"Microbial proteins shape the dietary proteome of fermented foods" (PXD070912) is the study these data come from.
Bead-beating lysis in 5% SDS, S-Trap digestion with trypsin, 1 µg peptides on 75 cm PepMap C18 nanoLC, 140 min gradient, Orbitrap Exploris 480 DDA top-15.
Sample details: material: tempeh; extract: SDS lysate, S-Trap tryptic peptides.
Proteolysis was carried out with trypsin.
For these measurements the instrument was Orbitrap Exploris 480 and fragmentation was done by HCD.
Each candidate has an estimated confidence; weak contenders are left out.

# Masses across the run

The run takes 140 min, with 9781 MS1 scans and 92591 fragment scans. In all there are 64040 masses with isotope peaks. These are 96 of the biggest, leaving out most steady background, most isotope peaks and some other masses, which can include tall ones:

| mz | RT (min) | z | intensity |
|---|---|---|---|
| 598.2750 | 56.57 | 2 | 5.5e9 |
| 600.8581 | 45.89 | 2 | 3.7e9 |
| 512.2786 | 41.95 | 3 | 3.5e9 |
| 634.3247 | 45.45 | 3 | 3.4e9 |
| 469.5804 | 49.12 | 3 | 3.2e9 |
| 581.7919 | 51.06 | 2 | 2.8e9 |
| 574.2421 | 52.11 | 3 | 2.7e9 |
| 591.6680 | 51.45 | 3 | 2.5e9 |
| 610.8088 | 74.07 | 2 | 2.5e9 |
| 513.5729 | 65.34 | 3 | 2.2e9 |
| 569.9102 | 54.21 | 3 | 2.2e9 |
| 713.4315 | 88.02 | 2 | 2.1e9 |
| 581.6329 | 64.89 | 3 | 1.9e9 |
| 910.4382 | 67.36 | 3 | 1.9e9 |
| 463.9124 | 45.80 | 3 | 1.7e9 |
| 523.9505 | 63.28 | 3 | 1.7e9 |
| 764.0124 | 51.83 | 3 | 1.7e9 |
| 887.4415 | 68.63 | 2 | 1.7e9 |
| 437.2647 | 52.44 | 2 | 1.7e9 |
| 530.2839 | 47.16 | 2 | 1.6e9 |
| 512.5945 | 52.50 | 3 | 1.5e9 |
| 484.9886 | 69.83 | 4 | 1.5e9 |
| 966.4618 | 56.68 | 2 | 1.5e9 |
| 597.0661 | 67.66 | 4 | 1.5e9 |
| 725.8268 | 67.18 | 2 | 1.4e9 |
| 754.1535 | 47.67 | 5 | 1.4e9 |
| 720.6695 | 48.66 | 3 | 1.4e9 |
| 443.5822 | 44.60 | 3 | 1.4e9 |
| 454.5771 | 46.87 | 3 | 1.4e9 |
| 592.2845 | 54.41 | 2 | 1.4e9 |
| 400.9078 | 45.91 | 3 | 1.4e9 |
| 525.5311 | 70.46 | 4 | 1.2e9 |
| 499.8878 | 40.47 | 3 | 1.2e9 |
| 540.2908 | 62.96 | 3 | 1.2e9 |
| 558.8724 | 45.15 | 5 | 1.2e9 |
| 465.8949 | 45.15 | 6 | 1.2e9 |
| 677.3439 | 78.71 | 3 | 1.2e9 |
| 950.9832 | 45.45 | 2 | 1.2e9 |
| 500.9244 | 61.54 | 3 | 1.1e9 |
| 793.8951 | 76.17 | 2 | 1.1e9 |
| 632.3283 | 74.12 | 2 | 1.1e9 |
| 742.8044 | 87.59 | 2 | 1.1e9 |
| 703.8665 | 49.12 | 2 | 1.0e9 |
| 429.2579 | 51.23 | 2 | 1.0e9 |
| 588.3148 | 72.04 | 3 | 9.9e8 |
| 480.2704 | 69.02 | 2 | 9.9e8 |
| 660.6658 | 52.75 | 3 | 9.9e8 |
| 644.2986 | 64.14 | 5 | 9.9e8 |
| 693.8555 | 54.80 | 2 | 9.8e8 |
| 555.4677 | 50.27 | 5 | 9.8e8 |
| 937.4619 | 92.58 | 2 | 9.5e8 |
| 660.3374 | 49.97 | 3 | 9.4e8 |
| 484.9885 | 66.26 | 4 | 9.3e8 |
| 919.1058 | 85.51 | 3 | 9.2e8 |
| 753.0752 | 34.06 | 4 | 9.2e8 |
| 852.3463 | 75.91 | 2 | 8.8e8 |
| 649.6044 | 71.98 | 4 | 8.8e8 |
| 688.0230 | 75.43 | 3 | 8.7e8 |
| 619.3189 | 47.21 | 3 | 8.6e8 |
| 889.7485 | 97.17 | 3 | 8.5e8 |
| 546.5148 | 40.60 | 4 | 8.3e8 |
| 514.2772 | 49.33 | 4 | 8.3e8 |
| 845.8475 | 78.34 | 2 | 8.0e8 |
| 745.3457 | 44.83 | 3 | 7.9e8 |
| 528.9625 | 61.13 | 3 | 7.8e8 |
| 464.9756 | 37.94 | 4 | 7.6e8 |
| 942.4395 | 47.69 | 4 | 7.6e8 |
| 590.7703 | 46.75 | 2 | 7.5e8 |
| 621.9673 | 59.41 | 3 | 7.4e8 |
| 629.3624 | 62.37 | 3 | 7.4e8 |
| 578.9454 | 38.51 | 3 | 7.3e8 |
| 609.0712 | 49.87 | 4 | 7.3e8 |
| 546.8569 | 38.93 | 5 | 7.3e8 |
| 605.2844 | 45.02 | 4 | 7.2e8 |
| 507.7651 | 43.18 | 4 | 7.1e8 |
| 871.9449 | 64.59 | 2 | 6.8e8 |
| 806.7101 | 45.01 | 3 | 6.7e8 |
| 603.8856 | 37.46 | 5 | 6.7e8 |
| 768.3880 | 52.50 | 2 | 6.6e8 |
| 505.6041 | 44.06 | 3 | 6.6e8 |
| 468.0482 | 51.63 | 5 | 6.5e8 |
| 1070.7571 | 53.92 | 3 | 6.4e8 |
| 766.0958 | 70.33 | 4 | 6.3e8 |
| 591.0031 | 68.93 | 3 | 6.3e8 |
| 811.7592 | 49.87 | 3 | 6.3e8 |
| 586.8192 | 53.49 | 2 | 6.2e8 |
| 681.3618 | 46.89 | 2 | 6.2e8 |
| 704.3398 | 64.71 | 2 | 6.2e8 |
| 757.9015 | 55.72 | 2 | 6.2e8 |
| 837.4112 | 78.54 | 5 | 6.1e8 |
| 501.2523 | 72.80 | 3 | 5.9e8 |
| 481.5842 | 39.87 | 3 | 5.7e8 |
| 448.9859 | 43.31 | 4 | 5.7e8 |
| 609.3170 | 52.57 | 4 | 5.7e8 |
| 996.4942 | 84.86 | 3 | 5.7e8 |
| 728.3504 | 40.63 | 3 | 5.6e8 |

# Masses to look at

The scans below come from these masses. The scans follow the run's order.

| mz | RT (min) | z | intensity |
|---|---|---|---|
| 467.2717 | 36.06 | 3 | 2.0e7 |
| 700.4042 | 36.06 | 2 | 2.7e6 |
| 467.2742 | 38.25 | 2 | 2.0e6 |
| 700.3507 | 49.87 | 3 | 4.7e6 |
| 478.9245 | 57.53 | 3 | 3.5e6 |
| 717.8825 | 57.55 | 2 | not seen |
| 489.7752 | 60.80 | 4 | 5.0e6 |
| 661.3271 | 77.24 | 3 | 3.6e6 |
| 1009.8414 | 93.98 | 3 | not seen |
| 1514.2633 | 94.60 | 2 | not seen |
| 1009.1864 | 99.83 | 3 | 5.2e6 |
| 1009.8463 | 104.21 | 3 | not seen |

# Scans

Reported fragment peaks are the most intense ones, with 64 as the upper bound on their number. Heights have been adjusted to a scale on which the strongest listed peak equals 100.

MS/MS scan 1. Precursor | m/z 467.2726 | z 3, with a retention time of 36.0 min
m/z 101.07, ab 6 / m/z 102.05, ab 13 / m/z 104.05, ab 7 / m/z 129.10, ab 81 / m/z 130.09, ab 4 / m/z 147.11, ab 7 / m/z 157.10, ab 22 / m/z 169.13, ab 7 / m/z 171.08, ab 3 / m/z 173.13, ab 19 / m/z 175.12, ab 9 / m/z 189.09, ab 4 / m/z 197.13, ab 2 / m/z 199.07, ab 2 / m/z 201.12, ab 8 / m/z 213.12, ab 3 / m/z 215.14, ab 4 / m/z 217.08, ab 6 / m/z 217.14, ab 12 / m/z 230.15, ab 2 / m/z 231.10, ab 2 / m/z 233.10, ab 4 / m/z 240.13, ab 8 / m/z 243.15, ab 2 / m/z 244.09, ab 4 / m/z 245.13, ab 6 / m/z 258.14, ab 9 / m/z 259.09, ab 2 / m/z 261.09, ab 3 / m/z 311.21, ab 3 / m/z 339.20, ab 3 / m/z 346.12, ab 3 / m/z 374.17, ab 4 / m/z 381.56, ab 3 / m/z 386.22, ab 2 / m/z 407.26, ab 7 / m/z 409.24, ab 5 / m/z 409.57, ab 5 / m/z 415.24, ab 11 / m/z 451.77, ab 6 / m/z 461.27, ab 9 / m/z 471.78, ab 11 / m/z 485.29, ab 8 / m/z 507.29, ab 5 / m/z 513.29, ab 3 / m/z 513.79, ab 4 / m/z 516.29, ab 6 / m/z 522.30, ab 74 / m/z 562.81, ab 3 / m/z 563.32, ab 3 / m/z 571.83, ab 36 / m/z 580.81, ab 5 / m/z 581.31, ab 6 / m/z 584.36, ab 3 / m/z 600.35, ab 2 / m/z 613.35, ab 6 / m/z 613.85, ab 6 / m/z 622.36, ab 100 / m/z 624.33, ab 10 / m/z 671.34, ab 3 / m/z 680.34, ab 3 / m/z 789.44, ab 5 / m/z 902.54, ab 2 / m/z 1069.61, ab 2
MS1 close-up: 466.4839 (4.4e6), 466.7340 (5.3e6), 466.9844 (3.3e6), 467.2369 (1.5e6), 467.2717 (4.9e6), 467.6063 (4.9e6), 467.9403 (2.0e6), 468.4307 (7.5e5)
Rank 1: GVTVTETKVPGRR, confident, 99%
Peak assignments:
| m/z | ion |
|---|---|
| 102.05 | Imm-E |
| 129.10 | a2 |
| 157.10 | b2 |
| 169.13 | int VP-CO |
| 173.13 | int VT-CO |
| 175.12 | y1 |
| 197.13 | int VP |
| 201.12 | int VT |
| 230.15 | a3 |
| 231.10 | int TE |
| 240.13 | b3-H2O |
| 243.15 | y4(2+) |
| 258.14 | b3 |
| 339.20 | b4-H2O |
| 381.56 | y10(3+) |
| 407.26 | y7(2+) |
| 415.24 | y11(3+) |
| 461.27 | parent-H2O(3+) |
| 471.78 | y8(2+) |
| 485.29 | y4 |
| 513.29 | y9-H2O(2+) |
| 513.79 | y9-NH3(2+) |
| 522.30 | y9(2+) |
| 563.32 | y10-NH3(2+) |
| 571.83 | y10(2+) |
| 584.36 | y5 |
| 613.35 | b12(2+) |
| 613.85 | y11-NH3(2+) |
| 622.36 | y11(2+) |

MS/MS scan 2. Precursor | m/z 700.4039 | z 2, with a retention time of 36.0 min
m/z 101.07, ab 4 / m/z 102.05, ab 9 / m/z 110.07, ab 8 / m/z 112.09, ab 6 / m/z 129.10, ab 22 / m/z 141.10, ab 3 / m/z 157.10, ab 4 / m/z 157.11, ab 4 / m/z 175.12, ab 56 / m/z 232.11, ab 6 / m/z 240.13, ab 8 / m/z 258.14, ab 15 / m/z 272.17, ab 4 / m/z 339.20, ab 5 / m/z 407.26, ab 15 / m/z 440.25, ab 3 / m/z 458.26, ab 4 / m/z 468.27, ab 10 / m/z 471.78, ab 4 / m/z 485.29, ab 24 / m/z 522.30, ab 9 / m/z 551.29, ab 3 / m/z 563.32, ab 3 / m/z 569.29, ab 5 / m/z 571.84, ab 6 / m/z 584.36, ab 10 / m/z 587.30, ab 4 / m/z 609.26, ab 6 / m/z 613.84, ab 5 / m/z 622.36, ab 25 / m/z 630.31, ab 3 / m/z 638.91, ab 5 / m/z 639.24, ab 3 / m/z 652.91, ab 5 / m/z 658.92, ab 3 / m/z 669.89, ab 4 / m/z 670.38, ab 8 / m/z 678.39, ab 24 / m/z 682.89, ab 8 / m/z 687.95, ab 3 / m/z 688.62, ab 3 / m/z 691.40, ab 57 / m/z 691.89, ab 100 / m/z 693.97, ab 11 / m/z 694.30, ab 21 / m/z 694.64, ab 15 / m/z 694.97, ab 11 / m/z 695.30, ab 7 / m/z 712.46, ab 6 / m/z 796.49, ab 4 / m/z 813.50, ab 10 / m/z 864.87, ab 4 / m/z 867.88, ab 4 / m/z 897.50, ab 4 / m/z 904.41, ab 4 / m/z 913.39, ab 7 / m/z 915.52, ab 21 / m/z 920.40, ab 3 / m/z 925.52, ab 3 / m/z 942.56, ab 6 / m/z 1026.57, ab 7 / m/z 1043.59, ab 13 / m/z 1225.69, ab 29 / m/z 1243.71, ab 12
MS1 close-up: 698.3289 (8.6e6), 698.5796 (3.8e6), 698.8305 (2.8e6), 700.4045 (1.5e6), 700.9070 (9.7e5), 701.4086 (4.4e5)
The same neutral mass as scan 1, at another charge and at about the same time. Shared peaks include scan 1's y1, y4, y5, y7(2+), y8(2+), y9(2+), y10(2+) and y11(2+).
Rank 1: GVTVTETKVPGRR, confident, 99%
Peak assignments:
| m/z | ion |
|---|---|
| 102.05 | Imm-E |
| 112.09 | Imm-R-NH3 |
| 129.10 | a2 |
| 157.10 | b2 |
| 157.11 | y1-H2O |
| 175.12 | y1 |
| 240.13 | b3-H2O |
| 258.14 | b3 |
| 339.20 | b4-H2O |
| 407.26 | y7(2+) |
| 440.25 | b5-H2O |
| 458.26 | b5 |
| 468.27 | y4-NH3 |
| 471.78 | y8(2+) |
| 485.29 | y4 |
| 522.30 | y9(2+) |
| 563.32 | y10-NH3(2+) |
| 569.29 | b6-H2O |
| 571.84 | y10(2+) |
| 584.36 | y5 |
| 587.30 | b6 |
| 613.84 | y11-NH3(2+) |
| 622.36 | y11(2+) |
| 691.40 | parent-H2O(2+) |
| 691.89 | parent-NH3(2+) |
| 712.46 | y6 |
| 796.49 | y7-NH3 |
| 813.50 | y7 |
| 897.50 | b9-H2O |
| 915.52 | b9 |
| 925.52 | y8-NH3 |
| 1026.57 | y9-NH3 |
| 1043.59 | y9 |
| 1225.69 | b12 |
| 1243.71 | y11 |

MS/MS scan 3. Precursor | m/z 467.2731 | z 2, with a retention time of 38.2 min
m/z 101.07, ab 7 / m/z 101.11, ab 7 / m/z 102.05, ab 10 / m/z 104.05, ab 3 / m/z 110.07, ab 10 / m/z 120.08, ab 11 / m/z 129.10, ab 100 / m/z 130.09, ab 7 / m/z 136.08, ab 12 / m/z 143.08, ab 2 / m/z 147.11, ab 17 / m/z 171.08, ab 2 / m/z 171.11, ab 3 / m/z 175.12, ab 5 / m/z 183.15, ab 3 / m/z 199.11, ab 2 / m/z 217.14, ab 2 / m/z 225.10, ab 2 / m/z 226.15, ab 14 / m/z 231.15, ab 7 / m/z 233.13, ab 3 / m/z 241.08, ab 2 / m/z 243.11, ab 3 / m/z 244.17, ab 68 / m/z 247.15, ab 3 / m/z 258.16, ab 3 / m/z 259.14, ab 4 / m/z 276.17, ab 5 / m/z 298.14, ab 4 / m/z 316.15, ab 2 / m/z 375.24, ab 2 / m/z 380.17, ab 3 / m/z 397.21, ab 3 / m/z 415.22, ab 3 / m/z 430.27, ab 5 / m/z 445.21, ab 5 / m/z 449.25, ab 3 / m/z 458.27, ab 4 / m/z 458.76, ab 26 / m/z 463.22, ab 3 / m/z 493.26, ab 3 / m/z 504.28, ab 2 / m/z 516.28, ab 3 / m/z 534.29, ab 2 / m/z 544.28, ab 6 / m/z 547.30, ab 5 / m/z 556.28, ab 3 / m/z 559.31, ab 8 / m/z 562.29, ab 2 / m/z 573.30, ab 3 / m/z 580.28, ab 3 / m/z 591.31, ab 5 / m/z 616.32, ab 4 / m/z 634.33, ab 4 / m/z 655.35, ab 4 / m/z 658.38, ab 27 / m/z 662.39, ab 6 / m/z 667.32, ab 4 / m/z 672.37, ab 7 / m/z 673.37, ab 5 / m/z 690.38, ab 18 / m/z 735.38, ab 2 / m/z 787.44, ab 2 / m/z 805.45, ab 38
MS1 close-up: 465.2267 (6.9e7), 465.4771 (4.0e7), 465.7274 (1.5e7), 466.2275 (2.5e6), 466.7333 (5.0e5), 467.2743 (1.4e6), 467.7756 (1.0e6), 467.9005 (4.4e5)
Rank 1: KFSVDLPK, fairly confident, 90%
Peak assignments:
| m/z | ion |
|---|---|
| 101.11 | a1 |
| 120.08 | Imm-F |
| 129.10 | y1-H2O |
| 130.09 | y1-NH3 |
| 147.11 | y1 |
| 226.15 | y2-H2O |
| 244.17 | y2 |
| 258.16 | b2-H2O |
| 259.14 | b2-NH3 |
| 276.17 | b2 |
| 458.27 | parent-H2O(2+) |
| 458.76 | parent-NH3(2+) |
| 658.38 | y6 |
| 662.39 | a6 |
| 672.37 | b6-H2O |
| 690.38 | b6 |
| 787.44 | b7 |
| 805.45 | y7 |

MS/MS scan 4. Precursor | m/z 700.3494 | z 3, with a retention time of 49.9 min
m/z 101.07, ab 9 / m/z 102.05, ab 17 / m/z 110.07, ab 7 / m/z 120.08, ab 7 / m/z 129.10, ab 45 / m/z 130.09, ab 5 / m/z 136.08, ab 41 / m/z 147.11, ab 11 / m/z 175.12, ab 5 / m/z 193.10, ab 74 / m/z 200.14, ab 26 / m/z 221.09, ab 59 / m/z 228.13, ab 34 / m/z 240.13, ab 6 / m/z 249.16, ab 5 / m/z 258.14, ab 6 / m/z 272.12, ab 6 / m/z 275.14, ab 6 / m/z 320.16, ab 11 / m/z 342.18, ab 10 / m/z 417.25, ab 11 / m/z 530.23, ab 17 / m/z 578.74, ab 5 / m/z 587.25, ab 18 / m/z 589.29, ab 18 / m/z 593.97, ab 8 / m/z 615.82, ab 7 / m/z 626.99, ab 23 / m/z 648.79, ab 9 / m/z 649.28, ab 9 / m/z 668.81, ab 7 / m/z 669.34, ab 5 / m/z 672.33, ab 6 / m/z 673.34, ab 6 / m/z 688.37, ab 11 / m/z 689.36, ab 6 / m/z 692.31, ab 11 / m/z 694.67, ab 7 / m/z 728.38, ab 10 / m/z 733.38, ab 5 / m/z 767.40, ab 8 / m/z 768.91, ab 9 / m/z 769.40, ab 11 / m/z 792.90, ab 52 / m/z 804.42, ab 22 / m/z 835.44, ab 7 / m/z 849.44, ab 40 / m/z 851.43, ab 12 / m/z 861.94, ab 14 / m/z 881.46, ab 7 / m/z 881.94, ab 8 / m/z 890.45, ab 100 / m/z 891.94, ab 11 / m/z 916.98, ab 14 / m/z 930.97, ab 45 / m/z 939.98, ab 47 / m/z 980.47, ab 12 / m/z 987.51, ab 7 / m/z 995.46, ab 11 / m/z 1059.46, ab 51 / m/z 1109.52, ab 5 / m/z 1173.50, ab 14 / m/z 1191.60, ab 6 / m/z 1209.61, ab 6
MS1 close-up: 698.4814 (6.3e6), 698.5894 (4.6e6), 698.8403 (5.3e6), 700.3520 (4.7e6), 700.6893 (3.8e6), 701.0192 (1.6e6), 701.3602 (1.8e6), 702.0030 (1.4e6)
Rank 1: GYVGDAAQKTKEYVGDAAQK, confident, 99%
Peak assignments:
| m/z | ion |
|---|---|
| 101.07 | Imm-Q |
| 102.05 | Imm-E |
| 129.10 | y1-H2O |
| 130.09 | y1-NH3 |
| 136.08 | Imm-Y |
| 147.11 | y1 |
| 193.10 | a2 |
| 221.09 | b2 |
| 258.14 | y2-NH3 |
| 272.12 | int VGD |
| 320.16 | b3 |
| 417.25 | y4 |
| 589.29 | y6 |
| 593.97 | y17(3+) |
| 626.99 | y18(3+) |
| 688.37 | y7 |
| 694.67 | parent-NH3(3+) |
| 733.38 | y13(2+) |
| 768.91 | y14(2+) |
| 804.42 | y15(2+) |
| 851.43 | y8 |
| 861.94 | y16(2+) |
| 881.94 | y17-NH3(2+) |
| 930.97 | y18-H2O(2+) |
| 939.98 | y18(2+) |
| 980.47 | y9 |
| 1191.60 | y11-H2O |
| 1209.61 | y11 |

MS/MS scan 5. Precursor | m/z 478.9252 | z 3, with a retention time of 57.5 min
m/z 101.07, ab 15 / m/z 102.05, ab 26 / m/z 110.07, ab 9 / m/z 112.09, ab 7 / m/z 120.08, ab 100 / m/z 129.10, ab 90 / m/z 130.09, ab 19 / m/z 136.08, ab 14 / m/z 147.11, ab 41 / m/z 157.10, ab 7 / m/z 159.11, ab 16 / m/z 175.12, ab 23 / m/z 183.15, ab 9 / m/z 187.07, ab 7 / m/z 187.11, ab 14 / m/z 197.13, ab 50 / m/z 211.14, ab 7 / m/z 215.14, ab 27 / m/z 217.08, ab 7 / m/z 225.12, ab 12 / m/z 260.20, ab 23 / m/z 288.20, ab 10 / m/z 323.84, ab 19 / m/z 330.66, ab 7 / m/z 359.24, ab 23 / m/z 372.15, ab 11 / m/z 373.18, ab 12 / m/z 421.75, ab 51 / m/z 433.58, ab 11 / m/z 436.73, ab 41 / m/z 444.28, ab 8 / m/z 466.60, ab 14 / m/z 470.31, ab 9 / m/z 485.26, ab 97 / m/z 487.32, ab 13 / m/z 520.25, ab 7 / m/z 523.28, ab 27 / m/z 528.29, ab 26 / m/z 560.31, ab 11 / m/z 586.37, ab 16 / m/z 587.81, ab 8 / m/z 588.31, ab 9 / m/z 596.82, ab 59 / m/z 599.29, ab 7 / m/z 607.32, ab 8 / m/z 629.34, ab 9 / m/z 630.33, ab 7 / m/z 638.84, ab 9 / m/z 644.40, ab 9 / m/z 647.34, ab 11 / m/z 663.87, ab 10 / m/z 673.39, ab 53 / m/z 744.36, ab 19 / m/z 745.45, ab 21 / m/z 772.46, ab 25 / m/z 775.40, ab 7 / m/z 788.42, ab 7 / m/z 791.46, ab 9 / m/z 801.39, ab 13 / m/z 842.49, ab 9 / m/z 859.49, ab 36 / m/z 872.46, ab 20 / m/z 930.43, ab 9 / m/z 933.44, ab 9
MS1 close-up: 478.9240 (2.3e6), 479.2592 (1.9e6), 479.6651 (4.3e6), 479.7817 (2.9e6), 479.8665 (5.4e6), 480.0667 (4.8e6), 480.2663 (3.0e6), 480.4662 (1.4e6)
Rank 1: ELFRTDGEQVLK, leaning, 80%; EIFRTDGEQVLK, doubtful, 15%
Peak assignments (top candidate):
| m/z | ion |
|---|---|
| 101.07 | Imm-Q |
| 102.05 | a1 |
| 112.09 | Imm-R-NH3 |
| 120.08 | Imm-F |
| 129.10 | y1-H2O |
| 130.09 | y1-NH3 |
| 147.11 | y1 |
| 187.07 | int GE |
| 215.14 | a2 |
| 217.08 | int TD |
| 225.12 | b2-H2O |
| 260.20 | y2 |
| 373.18 | b6-NH3(2+) |
| 487.32 | y4 |
| 523.28 | y9(2+) |
| 528.29 | b4-H2O |
| 587.81 | y10-H2O(2+) |
| 588.31 | y10-NH3(2+) |
| 596.82 | y10(2+) |
| 629.34 | b5-H2O |
| 630.33 | b5-NH3 |
| 647.34 | b5 |
| 673.39 | y6 |
| 744.36 | b6-H2O |
| 788.42 | y7 |
| 801.39 | b7-H2O |
| 930.43 | b8-H2O |

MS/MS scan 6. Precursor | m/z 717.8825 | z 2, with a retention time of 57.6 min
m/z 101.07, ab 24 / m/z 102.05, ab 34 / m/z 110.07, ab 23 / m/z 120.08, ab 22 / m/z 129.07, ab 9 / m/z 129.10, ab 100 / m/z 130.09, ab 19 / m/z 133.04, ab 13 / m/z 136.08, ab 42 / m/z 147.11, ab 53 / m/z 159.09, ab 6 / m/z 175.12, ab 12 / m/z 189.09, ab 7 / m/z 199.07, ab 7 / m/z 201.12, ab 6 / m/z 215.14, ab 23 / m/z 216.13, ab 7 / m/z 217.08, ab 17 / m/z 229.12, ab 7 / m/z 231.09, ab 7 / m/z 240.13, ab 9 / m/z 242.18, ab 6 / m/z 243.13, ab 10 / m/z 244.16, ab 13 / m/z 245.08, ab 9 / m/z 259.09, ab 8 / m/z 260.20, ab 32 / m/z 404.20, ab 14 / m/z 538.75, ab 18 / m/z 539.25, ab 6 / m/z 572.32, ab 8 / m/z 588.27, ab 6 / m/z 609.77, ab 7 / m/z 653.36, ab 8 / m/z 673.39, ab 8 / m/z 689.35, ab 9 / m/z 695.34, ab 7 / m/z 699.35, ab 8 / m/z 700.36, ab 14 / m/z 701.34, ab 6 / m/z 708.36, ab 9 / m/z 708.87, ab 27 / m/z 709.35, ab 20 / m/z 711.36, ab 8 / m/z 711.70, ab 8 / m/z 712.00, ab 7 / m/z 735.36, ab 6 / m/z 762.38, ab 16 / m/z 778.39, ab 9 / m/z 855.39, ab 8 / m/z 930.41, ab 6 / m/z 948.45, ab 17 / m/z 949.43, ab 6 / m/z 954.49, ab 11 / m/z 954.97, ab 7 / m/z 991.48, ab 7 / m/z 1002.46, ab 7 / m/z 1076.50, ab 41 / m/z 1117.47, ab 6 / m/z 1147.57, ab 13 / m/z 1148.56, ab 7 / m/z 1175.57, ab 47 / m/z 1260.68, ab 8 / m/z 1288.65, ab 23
Rank 1: ELFRTDGEQVLK, leaning, 80%; EIFRTDGEQVLK, doubtful, 15%
Peak assignments (top candidate):
| m/z | ion |
|---|---|
| 101.07 | Imm-Q |
| 102.05 | a1 |
| 120.08 | Imm-F |
| 129.10 | y1-H2O |
| 130.09 | y1-NH3 |
| 147.11 | y1 |
| 189.09 | int TD-CO |
| 199.07 | int TD-H2O |
| 215.14 | a2 |
| 217.08 | int TD |
| 243.13 | b2 |
| 260.20 | y2 |
| 538.75 | b9(2+) |
| 653.36 | y11(2+) |
| 673.39 | y6 |
| 708.87 | parent-H2O(2+) |
| 762.38 | b6 |
| 948.45 | b8 |
| 1076.50 | b9 |
| 1147.57 | a10 |
| 1175.57 | b10 |
| 1288.65 | b11 |

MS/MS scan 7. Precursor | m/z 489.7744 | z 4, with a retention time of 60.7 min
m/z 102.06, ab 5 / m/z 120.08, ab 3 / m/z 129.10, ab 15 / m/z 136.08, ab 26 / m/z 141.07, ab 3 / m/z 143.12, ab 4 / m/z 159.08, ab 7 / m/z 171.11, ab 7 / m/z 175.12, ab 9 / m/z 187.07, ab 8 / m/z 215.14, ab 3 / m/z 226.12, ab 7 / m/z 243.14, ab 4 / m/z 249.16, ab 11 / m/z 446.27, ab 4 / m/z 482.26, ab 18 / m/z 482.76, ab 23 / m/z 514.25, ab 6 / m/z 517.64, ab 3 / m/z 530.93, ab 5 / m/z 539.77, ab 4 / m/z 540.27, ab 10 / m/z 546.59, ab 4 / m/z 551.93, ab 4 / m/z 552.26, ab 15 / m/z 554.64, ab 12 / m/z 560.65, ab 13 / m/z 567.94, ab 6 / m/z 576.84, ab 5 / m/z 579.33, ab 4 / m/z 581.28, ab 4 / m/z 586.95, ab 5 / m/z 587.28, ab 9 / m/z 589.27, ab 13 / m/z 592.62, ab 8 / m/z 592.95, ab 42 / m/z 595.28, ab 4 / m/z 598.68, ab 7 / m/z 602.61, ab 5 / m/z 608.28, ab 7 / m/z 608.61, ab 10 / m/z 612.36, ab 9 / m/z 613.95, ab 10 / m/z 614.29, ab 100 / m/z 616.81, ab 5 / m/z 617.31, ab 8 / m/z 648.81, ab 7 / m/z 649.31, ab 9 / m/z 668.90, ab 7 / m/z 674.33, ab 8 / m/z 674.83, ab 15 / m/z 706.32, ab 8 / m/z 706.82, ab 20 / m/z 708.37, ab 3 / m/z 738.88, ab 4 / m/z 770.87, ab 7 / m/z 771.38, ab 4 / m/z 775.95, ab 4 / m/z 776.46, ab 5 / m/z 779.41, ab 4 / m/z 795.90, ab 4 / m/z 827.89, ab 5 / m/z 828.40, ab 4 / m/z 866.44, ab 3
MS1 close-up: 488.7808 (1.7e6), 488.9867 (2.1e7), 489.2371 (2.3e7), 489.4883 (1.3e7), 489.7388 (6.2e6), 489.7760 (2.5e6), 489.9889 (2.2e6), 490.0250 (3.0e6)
Rank 1: YLEDVLAHKQAIPFRR, fairly confident, 90%
Peak assignments:
| m/z | ion |
|---|---|
| 102.06 | Imm-E |
| 120.08 | Imm-F |
| 136.08 | Imm-Y |
| 175.12 | y1 |
| 249.16 | a2 |
| 446.27 | y11(3+) |
| 517.64 | y13(3+) |
| 560.65 | y14(3+) |
| 576.84 | y9(2+) |
| 612.36 | y10(2+) |
| 668.90 | y11(2+) |
| 775.95 | y13(2+) |
| 776.46 | y13(2+) isotope |

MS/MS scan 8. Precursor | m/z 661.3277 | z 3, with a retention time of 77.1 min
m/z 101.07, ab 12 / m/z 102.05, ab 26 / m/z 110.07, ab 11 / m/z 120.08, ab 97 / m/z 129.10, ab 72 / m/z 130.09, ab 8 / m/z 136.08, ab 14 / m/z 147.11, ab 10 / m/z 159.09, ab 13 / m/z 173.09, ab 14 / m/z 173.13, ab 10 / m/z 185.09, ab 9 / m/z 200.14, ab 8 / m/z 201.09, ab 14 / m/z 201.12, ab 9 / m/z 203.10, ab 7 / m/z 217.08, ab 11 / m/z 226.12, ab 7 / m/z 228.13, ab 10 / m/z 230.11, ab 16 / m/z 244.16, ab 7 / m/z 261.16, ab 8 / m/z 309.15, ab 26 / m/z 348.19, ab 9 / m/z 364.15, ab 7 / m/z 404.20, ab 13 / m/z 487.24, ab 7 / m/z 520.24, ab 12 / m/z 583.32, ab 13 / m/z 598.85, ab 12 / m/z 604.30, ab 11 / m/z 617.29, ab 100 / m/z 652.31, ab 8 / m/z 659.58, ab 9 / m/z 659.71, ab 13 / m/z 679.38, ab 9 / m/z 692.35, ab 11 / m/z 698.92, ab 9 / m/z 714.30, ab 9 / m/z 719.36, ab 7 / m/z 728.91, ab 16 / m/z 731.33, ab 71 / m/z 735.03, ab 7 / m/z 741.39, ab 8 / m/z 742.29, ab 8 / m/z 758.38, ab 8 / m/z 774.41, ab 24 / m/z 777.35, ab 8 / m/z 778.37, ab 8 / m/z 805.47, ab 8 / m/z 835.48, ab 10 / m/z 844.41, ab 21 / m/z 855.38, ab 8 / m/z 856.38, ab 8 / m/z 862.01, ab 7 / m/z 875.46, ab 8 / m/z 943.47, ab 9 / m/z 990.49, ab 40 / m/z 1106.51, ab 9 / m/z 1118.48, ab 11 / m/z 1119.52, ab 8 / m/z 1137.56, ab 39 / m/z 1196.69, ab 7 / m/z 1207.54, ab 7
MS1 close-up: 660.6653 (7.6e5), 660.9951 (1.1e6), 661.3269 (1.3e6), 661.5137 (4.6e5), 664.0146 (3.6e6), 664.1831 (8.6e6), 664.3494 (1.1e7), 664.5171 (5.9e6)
Rank 1: AKGEAFGITDFINPGDSNK isolated at M+1, confident, 99%
Peak assignments:
| m/z | ion |
|---|---|
| 102.05 | Imm-E |
| 120.08 | b3-H2O(2+) |
| 129.10 | y1-H2O |
| 130.09 | y1-NH3 |
| 147.11 | y1 |
| 173.09 | int EA-CO |
| 185.09 | b4-NH3(2+) |
| 200.14 | b2 |
| 201.09 | int EA |
| 217.08 | int TD |
| 228.13 | int IN |
| 261.16 | y2 |
| 309.15 | y6(2+) |
| 348.19 | y3 |
| 364.15 | int TDF |
| 520.24 | y5 |
| 604.30 | b6 |
| 617.29 | y6 |
| 652.31 | y12-NH3(2+) |
| 714.30 | y7-NH3 |
| 731.33 | y7 |
| 774.41 | b8 |
| 844.41 | y8 |
| 875.46 | b9 |
| 990.49 | b10 |
| 1106.51 | y10 |
| 1137.56 | b11 |
| 1207.54 | y11 |

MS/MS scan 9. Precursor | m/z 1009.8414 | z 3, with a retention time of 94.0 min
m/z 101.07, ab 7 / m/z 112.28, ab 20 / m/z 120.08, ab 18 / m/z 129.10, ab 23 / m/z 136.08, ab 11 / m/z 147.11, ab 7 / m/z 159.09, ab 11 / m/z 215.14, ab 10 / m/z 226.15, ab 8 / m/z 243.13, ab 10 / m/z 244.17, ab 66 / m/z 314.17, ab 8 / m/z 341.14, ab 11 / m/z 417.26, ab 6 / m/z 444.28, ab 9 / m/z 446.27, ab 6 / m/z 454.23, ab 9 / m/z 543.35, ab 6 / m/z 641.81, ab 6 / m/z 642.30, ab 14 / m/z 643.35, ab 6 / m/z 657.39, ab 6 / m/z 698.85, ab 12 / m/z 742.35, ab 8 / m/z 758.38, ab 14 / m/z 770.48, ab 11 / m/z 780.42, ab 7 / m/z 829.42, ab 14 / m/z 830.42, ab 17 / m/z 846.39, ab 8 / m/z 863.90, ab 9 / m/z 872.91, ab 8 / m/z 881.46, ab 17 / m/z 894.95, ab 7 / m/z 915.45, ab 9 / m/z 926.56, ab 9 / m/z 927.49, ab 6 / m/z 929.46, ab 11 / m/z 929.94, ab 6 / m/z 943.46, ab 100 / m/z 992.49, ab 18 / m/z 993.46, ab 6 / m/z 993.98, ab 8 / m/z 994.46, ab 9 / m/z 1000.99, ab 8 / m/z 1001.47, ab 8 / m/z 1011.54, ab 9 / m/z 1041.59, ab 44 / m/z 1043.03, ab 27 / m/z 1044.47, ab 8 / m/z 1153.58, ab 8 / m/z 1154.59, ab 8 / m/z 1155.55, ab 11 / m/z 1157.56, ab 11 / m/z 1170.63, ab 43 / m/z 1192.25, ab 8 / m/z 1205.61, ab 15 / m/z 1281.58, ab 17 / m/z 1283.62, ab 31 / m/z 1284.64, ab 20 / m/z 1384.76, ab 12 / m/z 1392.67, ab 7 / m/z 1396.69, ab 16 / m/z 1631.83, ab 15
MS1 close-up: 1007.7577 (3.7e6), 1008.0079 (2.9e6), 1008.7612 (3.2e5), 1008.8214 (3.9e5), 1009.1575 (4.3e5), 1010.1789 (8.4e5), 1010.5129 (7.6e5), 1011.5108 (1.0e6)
Rank 1: FRLPEDANPN[Deamidated]QISC[Carbamidomethyl]TLEN[Deamidated]GVLNVTVPK, fairly confident, 95%
Peak assignments:
| m/z | ion |
|---|---|
| 101.07 | Imm-Q |
| 120.08 | Imm-F |
| 129.10 | y1-H2O |
| 147.11 | y1 |
| 215.14 | int TL |
| 226.15 | y2-H2O |
| 243.13 | int LE |
| 244.17 | y2 |
| 341.14 | int PN[Deamidated]Q |
| 417.26 | b3 |
| 444.28 | y4 |
| 543.35 | y5 |
| 642.30 | b11(2+) |
| 643.35 | b5 |
| 657.39 | y6 |
| 698.85 | b12(2+) |
| 742.35 | b13(2+) |
| 758.38 | b6 |
| 770.48 | y7 |
| 829.42 | b7 |
| 863.90 | b15-H2O(2+) |
| 872.91 | b15(2+) |
| 926.56 | y9 |
| 929.46 | b16(2+) |
| 943.46 | b8 |
| 993.98 | b17(2+) |
| 1041.59 | y10 |
| 1043.03 | y19(2+) |
| 1155.55 | b10 |
| 1170.63 | y11 |
| 1283.62 | b11 |
| 1384.76 | y13 |
| 1392.67 | b25(2+) |
| 1396.69 | b12 |
| 1631.83 | y15 |

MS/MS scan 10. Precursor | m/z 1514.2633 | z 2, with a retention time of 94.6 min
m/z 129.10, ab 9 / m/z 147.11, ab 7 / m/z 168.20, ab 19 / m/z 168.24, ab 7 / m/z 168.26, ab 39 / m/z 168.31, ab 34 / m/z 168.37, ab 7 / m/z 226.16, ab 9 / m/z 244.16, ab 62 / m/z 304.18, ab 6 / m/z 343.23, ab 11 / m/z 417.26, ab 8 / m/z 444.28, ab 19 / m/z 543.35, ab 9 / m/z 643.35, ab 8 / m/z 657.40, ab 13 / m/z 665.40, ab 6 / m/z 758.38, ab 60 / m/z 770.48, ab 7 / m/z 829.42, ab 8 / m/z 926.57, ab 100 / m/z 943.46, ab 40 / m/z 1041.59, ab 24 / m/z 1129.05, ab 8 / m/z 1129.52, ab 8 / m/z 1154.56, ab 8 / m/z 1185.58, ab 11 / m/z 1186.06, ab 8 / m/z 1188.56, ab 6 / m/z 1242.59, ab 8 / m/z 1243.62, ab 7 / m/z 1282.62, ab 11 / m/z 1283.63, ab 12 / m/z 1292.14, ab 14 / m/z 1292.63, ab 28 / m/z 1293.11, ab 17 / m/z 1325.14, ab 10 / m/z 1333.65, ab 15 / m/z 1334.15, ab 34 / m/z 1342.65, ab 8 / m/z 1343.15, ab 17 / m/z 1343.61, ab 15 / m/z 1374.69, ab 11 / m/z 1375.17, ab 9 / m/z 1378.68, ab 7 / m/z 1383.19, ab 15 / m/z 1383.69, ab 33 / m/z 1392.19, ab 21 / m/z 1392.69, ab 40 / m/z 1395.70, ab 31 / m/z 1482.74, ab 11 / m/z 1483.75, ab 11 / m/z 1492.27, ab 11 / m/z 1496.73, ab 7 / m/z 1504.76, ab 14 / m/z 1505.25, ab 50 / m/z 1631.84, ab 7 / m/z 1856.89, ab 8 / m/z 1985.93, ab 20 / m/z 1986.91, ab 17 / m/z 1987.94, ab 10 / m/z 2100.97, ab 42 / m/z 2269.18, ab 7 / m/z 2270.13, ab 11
Rank 1: FRLPEDANPNQISC[Carbamidomethyl]TLEN[Deamidated]GVLNVTVPK isolated at M+1, fairly confident, 90%
Peak assignments:
| m/z | ion |
|---|---|
| 129.10 | y1-H2O |
| 147.11 | y1 |
| 226.16 | y2-H2O |
| 244.16 | y2 |
| 304.18 | b2 |
| 343.23 | y3 |
| 417.26 | b3 |
| 444.28 | y4 |
| 543.35 | y5 |
| 643.35 | b5 |
| 657.40 | y6 |
| 758.38 | b6 |
| 770.48 | y7 |
| 829.42 | b7 |
| 926.57 | y9 |
| 943.46 | b8 |
| 1041.59 | y10 |
| 1129.05 | b20(2+) |
| 1154.56 | b10 |
| 1185.58 | b21(2+) |
| 1242.59 | b22(2+) |
| 1282.62 | b11 |
| 1283.63 | b23-NH3(2+) |
| 1292.14 | b23(2+) |
| 1333.65 | b24-H2O(2+) |
| 1334.15 | b24-NH3(2+) |
| 1342.65 | b24(2+) |
| 1343.15 | b24(2+) isotope |
| 1378.68 | b12-NH3 |
| 1383.19 | b25-H2O(2+) |
| 1383.69 | b25-NH3(2+) |
| 1392.19 | b25(2+) |
| 1392.69 | b25(2+) isotope |
| 1395.70 | b12 |
| 1482.74 | b13 |
| 1483.75 | b13 isotope |
| 1504.76 | parent-H2O(2+) |
| 1505.25 | parent-NH3(2+) |
| 1631.84 | y15 |
| 1856.89 | b16 |
| 1985.93 | b17 |
| 2100.97 | b18 |
| 2269.18 | y21 |

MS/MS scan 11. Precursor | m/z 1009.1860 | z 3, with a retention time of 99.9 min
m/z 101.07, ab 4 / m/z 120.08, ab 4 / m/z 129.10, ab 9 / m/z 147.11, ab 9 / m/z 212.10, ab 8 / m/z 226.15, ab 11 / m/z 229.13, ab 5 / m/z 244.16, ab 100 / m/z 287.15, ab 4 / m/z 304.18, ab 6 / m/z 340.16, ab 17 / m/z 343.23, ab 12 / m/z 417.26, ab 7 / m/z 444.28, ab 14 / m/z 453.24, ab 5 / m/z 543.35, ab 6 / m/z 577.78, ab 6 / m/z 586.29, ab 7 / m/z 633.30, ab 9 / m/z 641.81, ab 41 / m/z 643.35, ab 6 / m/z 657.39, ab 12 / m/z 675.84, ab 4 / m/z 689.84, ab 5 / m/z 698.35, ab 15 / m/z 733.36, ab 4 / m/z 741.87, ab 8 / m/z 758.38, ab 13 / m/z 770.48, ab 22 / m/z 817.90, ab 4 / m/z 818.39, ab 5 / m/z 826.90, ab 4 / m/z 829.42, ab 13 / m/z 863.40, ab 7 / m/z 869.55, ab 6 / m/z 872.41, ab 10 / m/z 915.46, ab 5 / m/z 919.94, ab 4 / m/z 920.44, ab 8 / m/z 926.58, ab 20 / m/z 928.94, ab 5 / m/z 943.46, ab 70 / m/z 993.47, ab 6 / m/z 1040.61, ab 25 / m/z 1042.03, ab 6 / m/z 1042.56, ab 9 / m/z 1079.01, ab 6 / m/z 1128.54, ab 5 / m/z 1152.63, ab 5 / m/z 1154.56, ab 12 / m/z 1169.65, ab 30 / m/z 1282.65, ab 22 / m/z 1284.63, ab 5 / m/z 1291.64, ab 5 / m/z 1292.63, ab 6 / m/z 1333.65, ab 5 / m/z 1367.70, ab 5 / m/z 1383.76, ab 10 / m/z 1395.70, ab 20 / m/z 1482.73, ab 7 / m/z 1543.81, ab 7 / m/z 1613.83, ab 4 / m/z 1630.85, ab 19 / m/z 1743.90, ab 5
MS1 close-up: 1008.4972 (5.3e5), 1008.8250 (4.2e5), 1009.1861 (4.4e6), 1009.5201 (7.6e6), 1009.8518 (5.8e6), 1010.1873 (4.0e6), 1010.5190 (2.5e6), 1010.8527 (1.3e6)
Compared with scan 9, the neutral mass is about 1.97 Da lighter. The peaks in common include that scan's b7, b8, y1, y2, y4, y5, y6 and y7.
Rank 1: FRLPEDANPNQISC[Carbamidomethyl]TLENGVLNVTVPK, confident, 99%
Peak assignments:
| m/z | ion |
|---|---|
| 101.07 | Imm-Q |
| 120.08 | Imm-F |
| 129.10 | y1-H2O |
| 147.11 | y1 |
| 212.10 | int NP |
| 226.15 | y2-H2O |
| 244.16 | y2 |
| 287.15 | b2-NH3 |
| 304.18 | b2 |
| 340.16 | int PNQ |
| 343.23 | y3 |
| 417.26 | b3 |
| 444.28 | y4 |
| 453.24 | int PNQI |
| 543.35 | y5 |
| 577.78 | b10(2+) |
| 633.30 | b11-NH3(2+) |
| 641.81 | b11(2+) |
| 643.35 | b5 |
| 657.39 | y6 |
| 689.84 | b12-NH3(2+) |
| 698.35 | b12(2+) |
| 733.36 | b13-NH3(2+) |
| 741.87 | b13(2+) |
| 758.38 | b6 |
| 770.48 | y7 |
| 829.42 | b7 |
| 863.40 | b15-H2O(2+) |
| 869.55 | y8 |
| 872.41 | b15(2+) |
| 919.94 | b16-H2O(2+) |
| 920.44 | b16-NH3(2+) |
| 928.94 | b16(2+) |
| 943.46 | b8 |
| 993.47 | b17(2+) |
| 1040.61 | y10 |
| 1079.01 | b19(2+) |
| 1128.54 | b20(2+) |
| 1152.63 | y11-NH3 |
| 1154.56 | b10 |
| 1169.65 | y11 |
| 1291.64 | b23(2+) |
| 1333.65 | b24-NH3(2+) |
| 1367.70 | a12 |
| 1395.70 | b12 |
| 1482.73 | b13 |
| 1543.81 | y14 |
| 1613.83 | y15-NH3 |
| 1630.85 | y15 |

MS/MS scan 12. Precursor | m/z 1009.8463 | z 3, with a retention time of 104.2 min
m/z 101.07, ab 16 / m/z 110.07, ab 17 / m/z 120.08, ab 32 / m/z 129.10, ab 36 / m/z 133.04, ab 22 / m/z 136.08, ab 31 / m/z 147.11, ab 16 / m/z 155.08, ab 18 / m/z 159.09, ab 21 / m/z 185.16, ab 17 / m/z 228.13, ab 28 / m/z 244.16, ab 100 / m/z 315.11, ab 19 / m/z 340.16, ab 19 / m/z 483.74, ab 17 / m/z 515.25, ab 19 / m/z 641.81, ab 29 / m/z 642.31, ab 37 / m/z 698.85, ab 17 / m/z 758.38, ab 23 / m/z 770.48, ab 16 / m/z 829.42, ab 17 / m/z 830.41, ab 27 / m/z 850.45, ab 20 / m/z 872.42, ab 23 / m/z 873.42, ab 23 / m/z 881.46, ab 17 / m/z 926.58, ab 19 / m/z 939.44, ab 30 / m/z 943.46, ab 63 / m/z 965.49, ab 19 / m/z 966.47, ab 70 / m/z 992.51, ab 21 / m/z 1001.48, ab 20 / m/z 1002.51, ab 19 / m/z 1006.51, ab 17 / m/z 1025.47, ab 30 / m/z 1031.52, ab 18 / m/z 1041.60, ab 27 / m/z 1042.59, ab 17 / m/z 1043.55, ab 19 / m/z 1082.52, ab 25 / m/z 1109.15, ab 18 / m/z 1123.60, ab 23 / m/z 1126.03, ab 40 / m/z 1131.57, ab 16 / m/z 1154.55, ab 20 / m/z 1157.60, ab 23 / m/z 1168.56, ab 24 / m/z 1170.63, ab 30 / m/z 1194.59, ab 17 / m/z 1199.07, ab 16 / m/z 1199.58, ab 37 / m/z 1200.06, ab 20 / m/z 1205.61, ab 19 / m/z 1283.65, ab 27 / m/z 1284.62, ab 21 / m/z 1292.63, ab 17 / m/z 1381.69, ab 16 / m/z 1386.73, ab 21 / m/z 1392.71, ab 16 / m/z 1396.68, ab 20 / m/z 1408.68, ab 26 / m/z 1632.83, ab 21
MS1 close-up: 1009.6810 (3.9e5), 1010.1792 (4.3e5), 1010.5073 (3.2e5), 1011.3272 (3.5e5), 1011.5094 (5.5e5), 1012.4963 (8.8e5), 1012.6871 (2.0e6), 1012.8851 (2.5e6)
Rank 1: FRLPEDANPNQISC[Carbamidomethyl]TLEN[Deamidated]GVLNVTVPK isolated at M+1, leaning, 70%; FRLPEDANPNQ[Deamidated]ISC[Carbamidomethyl]TLEN[Deamidated]GVLNVTVPK, doubtful, 15%; another sequence or form, doubtful, 15%
Peak assignments (top candidate):
| m/z | ion |
|---|---|
| 101.07 | Imm-Q |
| 120.08 | Imm-F |
| 129.10 | y1-H2O |
| 133.04 | Imm-C(cam) |
| 147.11 | y1 |
| 244.16 | y2 |
| 641.81 | b11(2+) |
| 758.38 | b6 |
| 770.48 | y7 |
| 829.42 | b7 |
| 872.42 | b15(2+) |
| 926.58 | y9 |
| 943.46 | b8 |
| 1041.60 | y10 |
| 1154.55 | b10 |
| 1170.63 | y11 |

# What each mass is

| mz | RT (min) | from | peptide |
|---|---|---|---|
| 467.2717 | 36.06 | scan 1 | GVTVTETKVPGRR |
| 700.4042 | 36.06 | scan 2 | GVTVTETKVPGRR |
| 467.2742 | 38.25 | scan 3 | KFSVDLPK |
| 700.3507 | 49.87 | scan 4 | GYVGDAAQKTKEYVGDAAQK |
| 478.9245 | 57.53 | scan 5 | ELFRTDGEQVLK (I or L uncertain) |
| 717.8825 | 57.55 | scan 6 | ELFRTDGEQVLK (I or L uncertain) |
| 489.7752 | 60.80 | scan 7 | YLEDVLAHKQAIPFRR |
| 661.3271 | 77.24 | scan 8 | AKGEAFGITDFINPGDSNK isolated at M+1 |
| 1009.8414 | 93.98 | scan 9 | FRLPEDANPN[Deamidated]QISC[Carbamidomethyl]TLEN[Deamidated]GVLNVTVPK |
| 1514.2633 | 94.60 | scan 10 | FRLPEDANPNQISC[Carbamidomethyl]TLEN[Deamidated]GVLNVTVPK isolated at M+1 |
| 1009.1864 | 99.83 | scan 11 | FRLPEDANPNQISC[Carbamidomethyl]TLENGVLNVTVPK |
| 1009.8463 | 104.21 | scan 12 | FRLPEDANPNQISC[Carbamidomethyl]TLEN[Deamidated]GVLNVTVPK isolated at M+1 (uncertain) |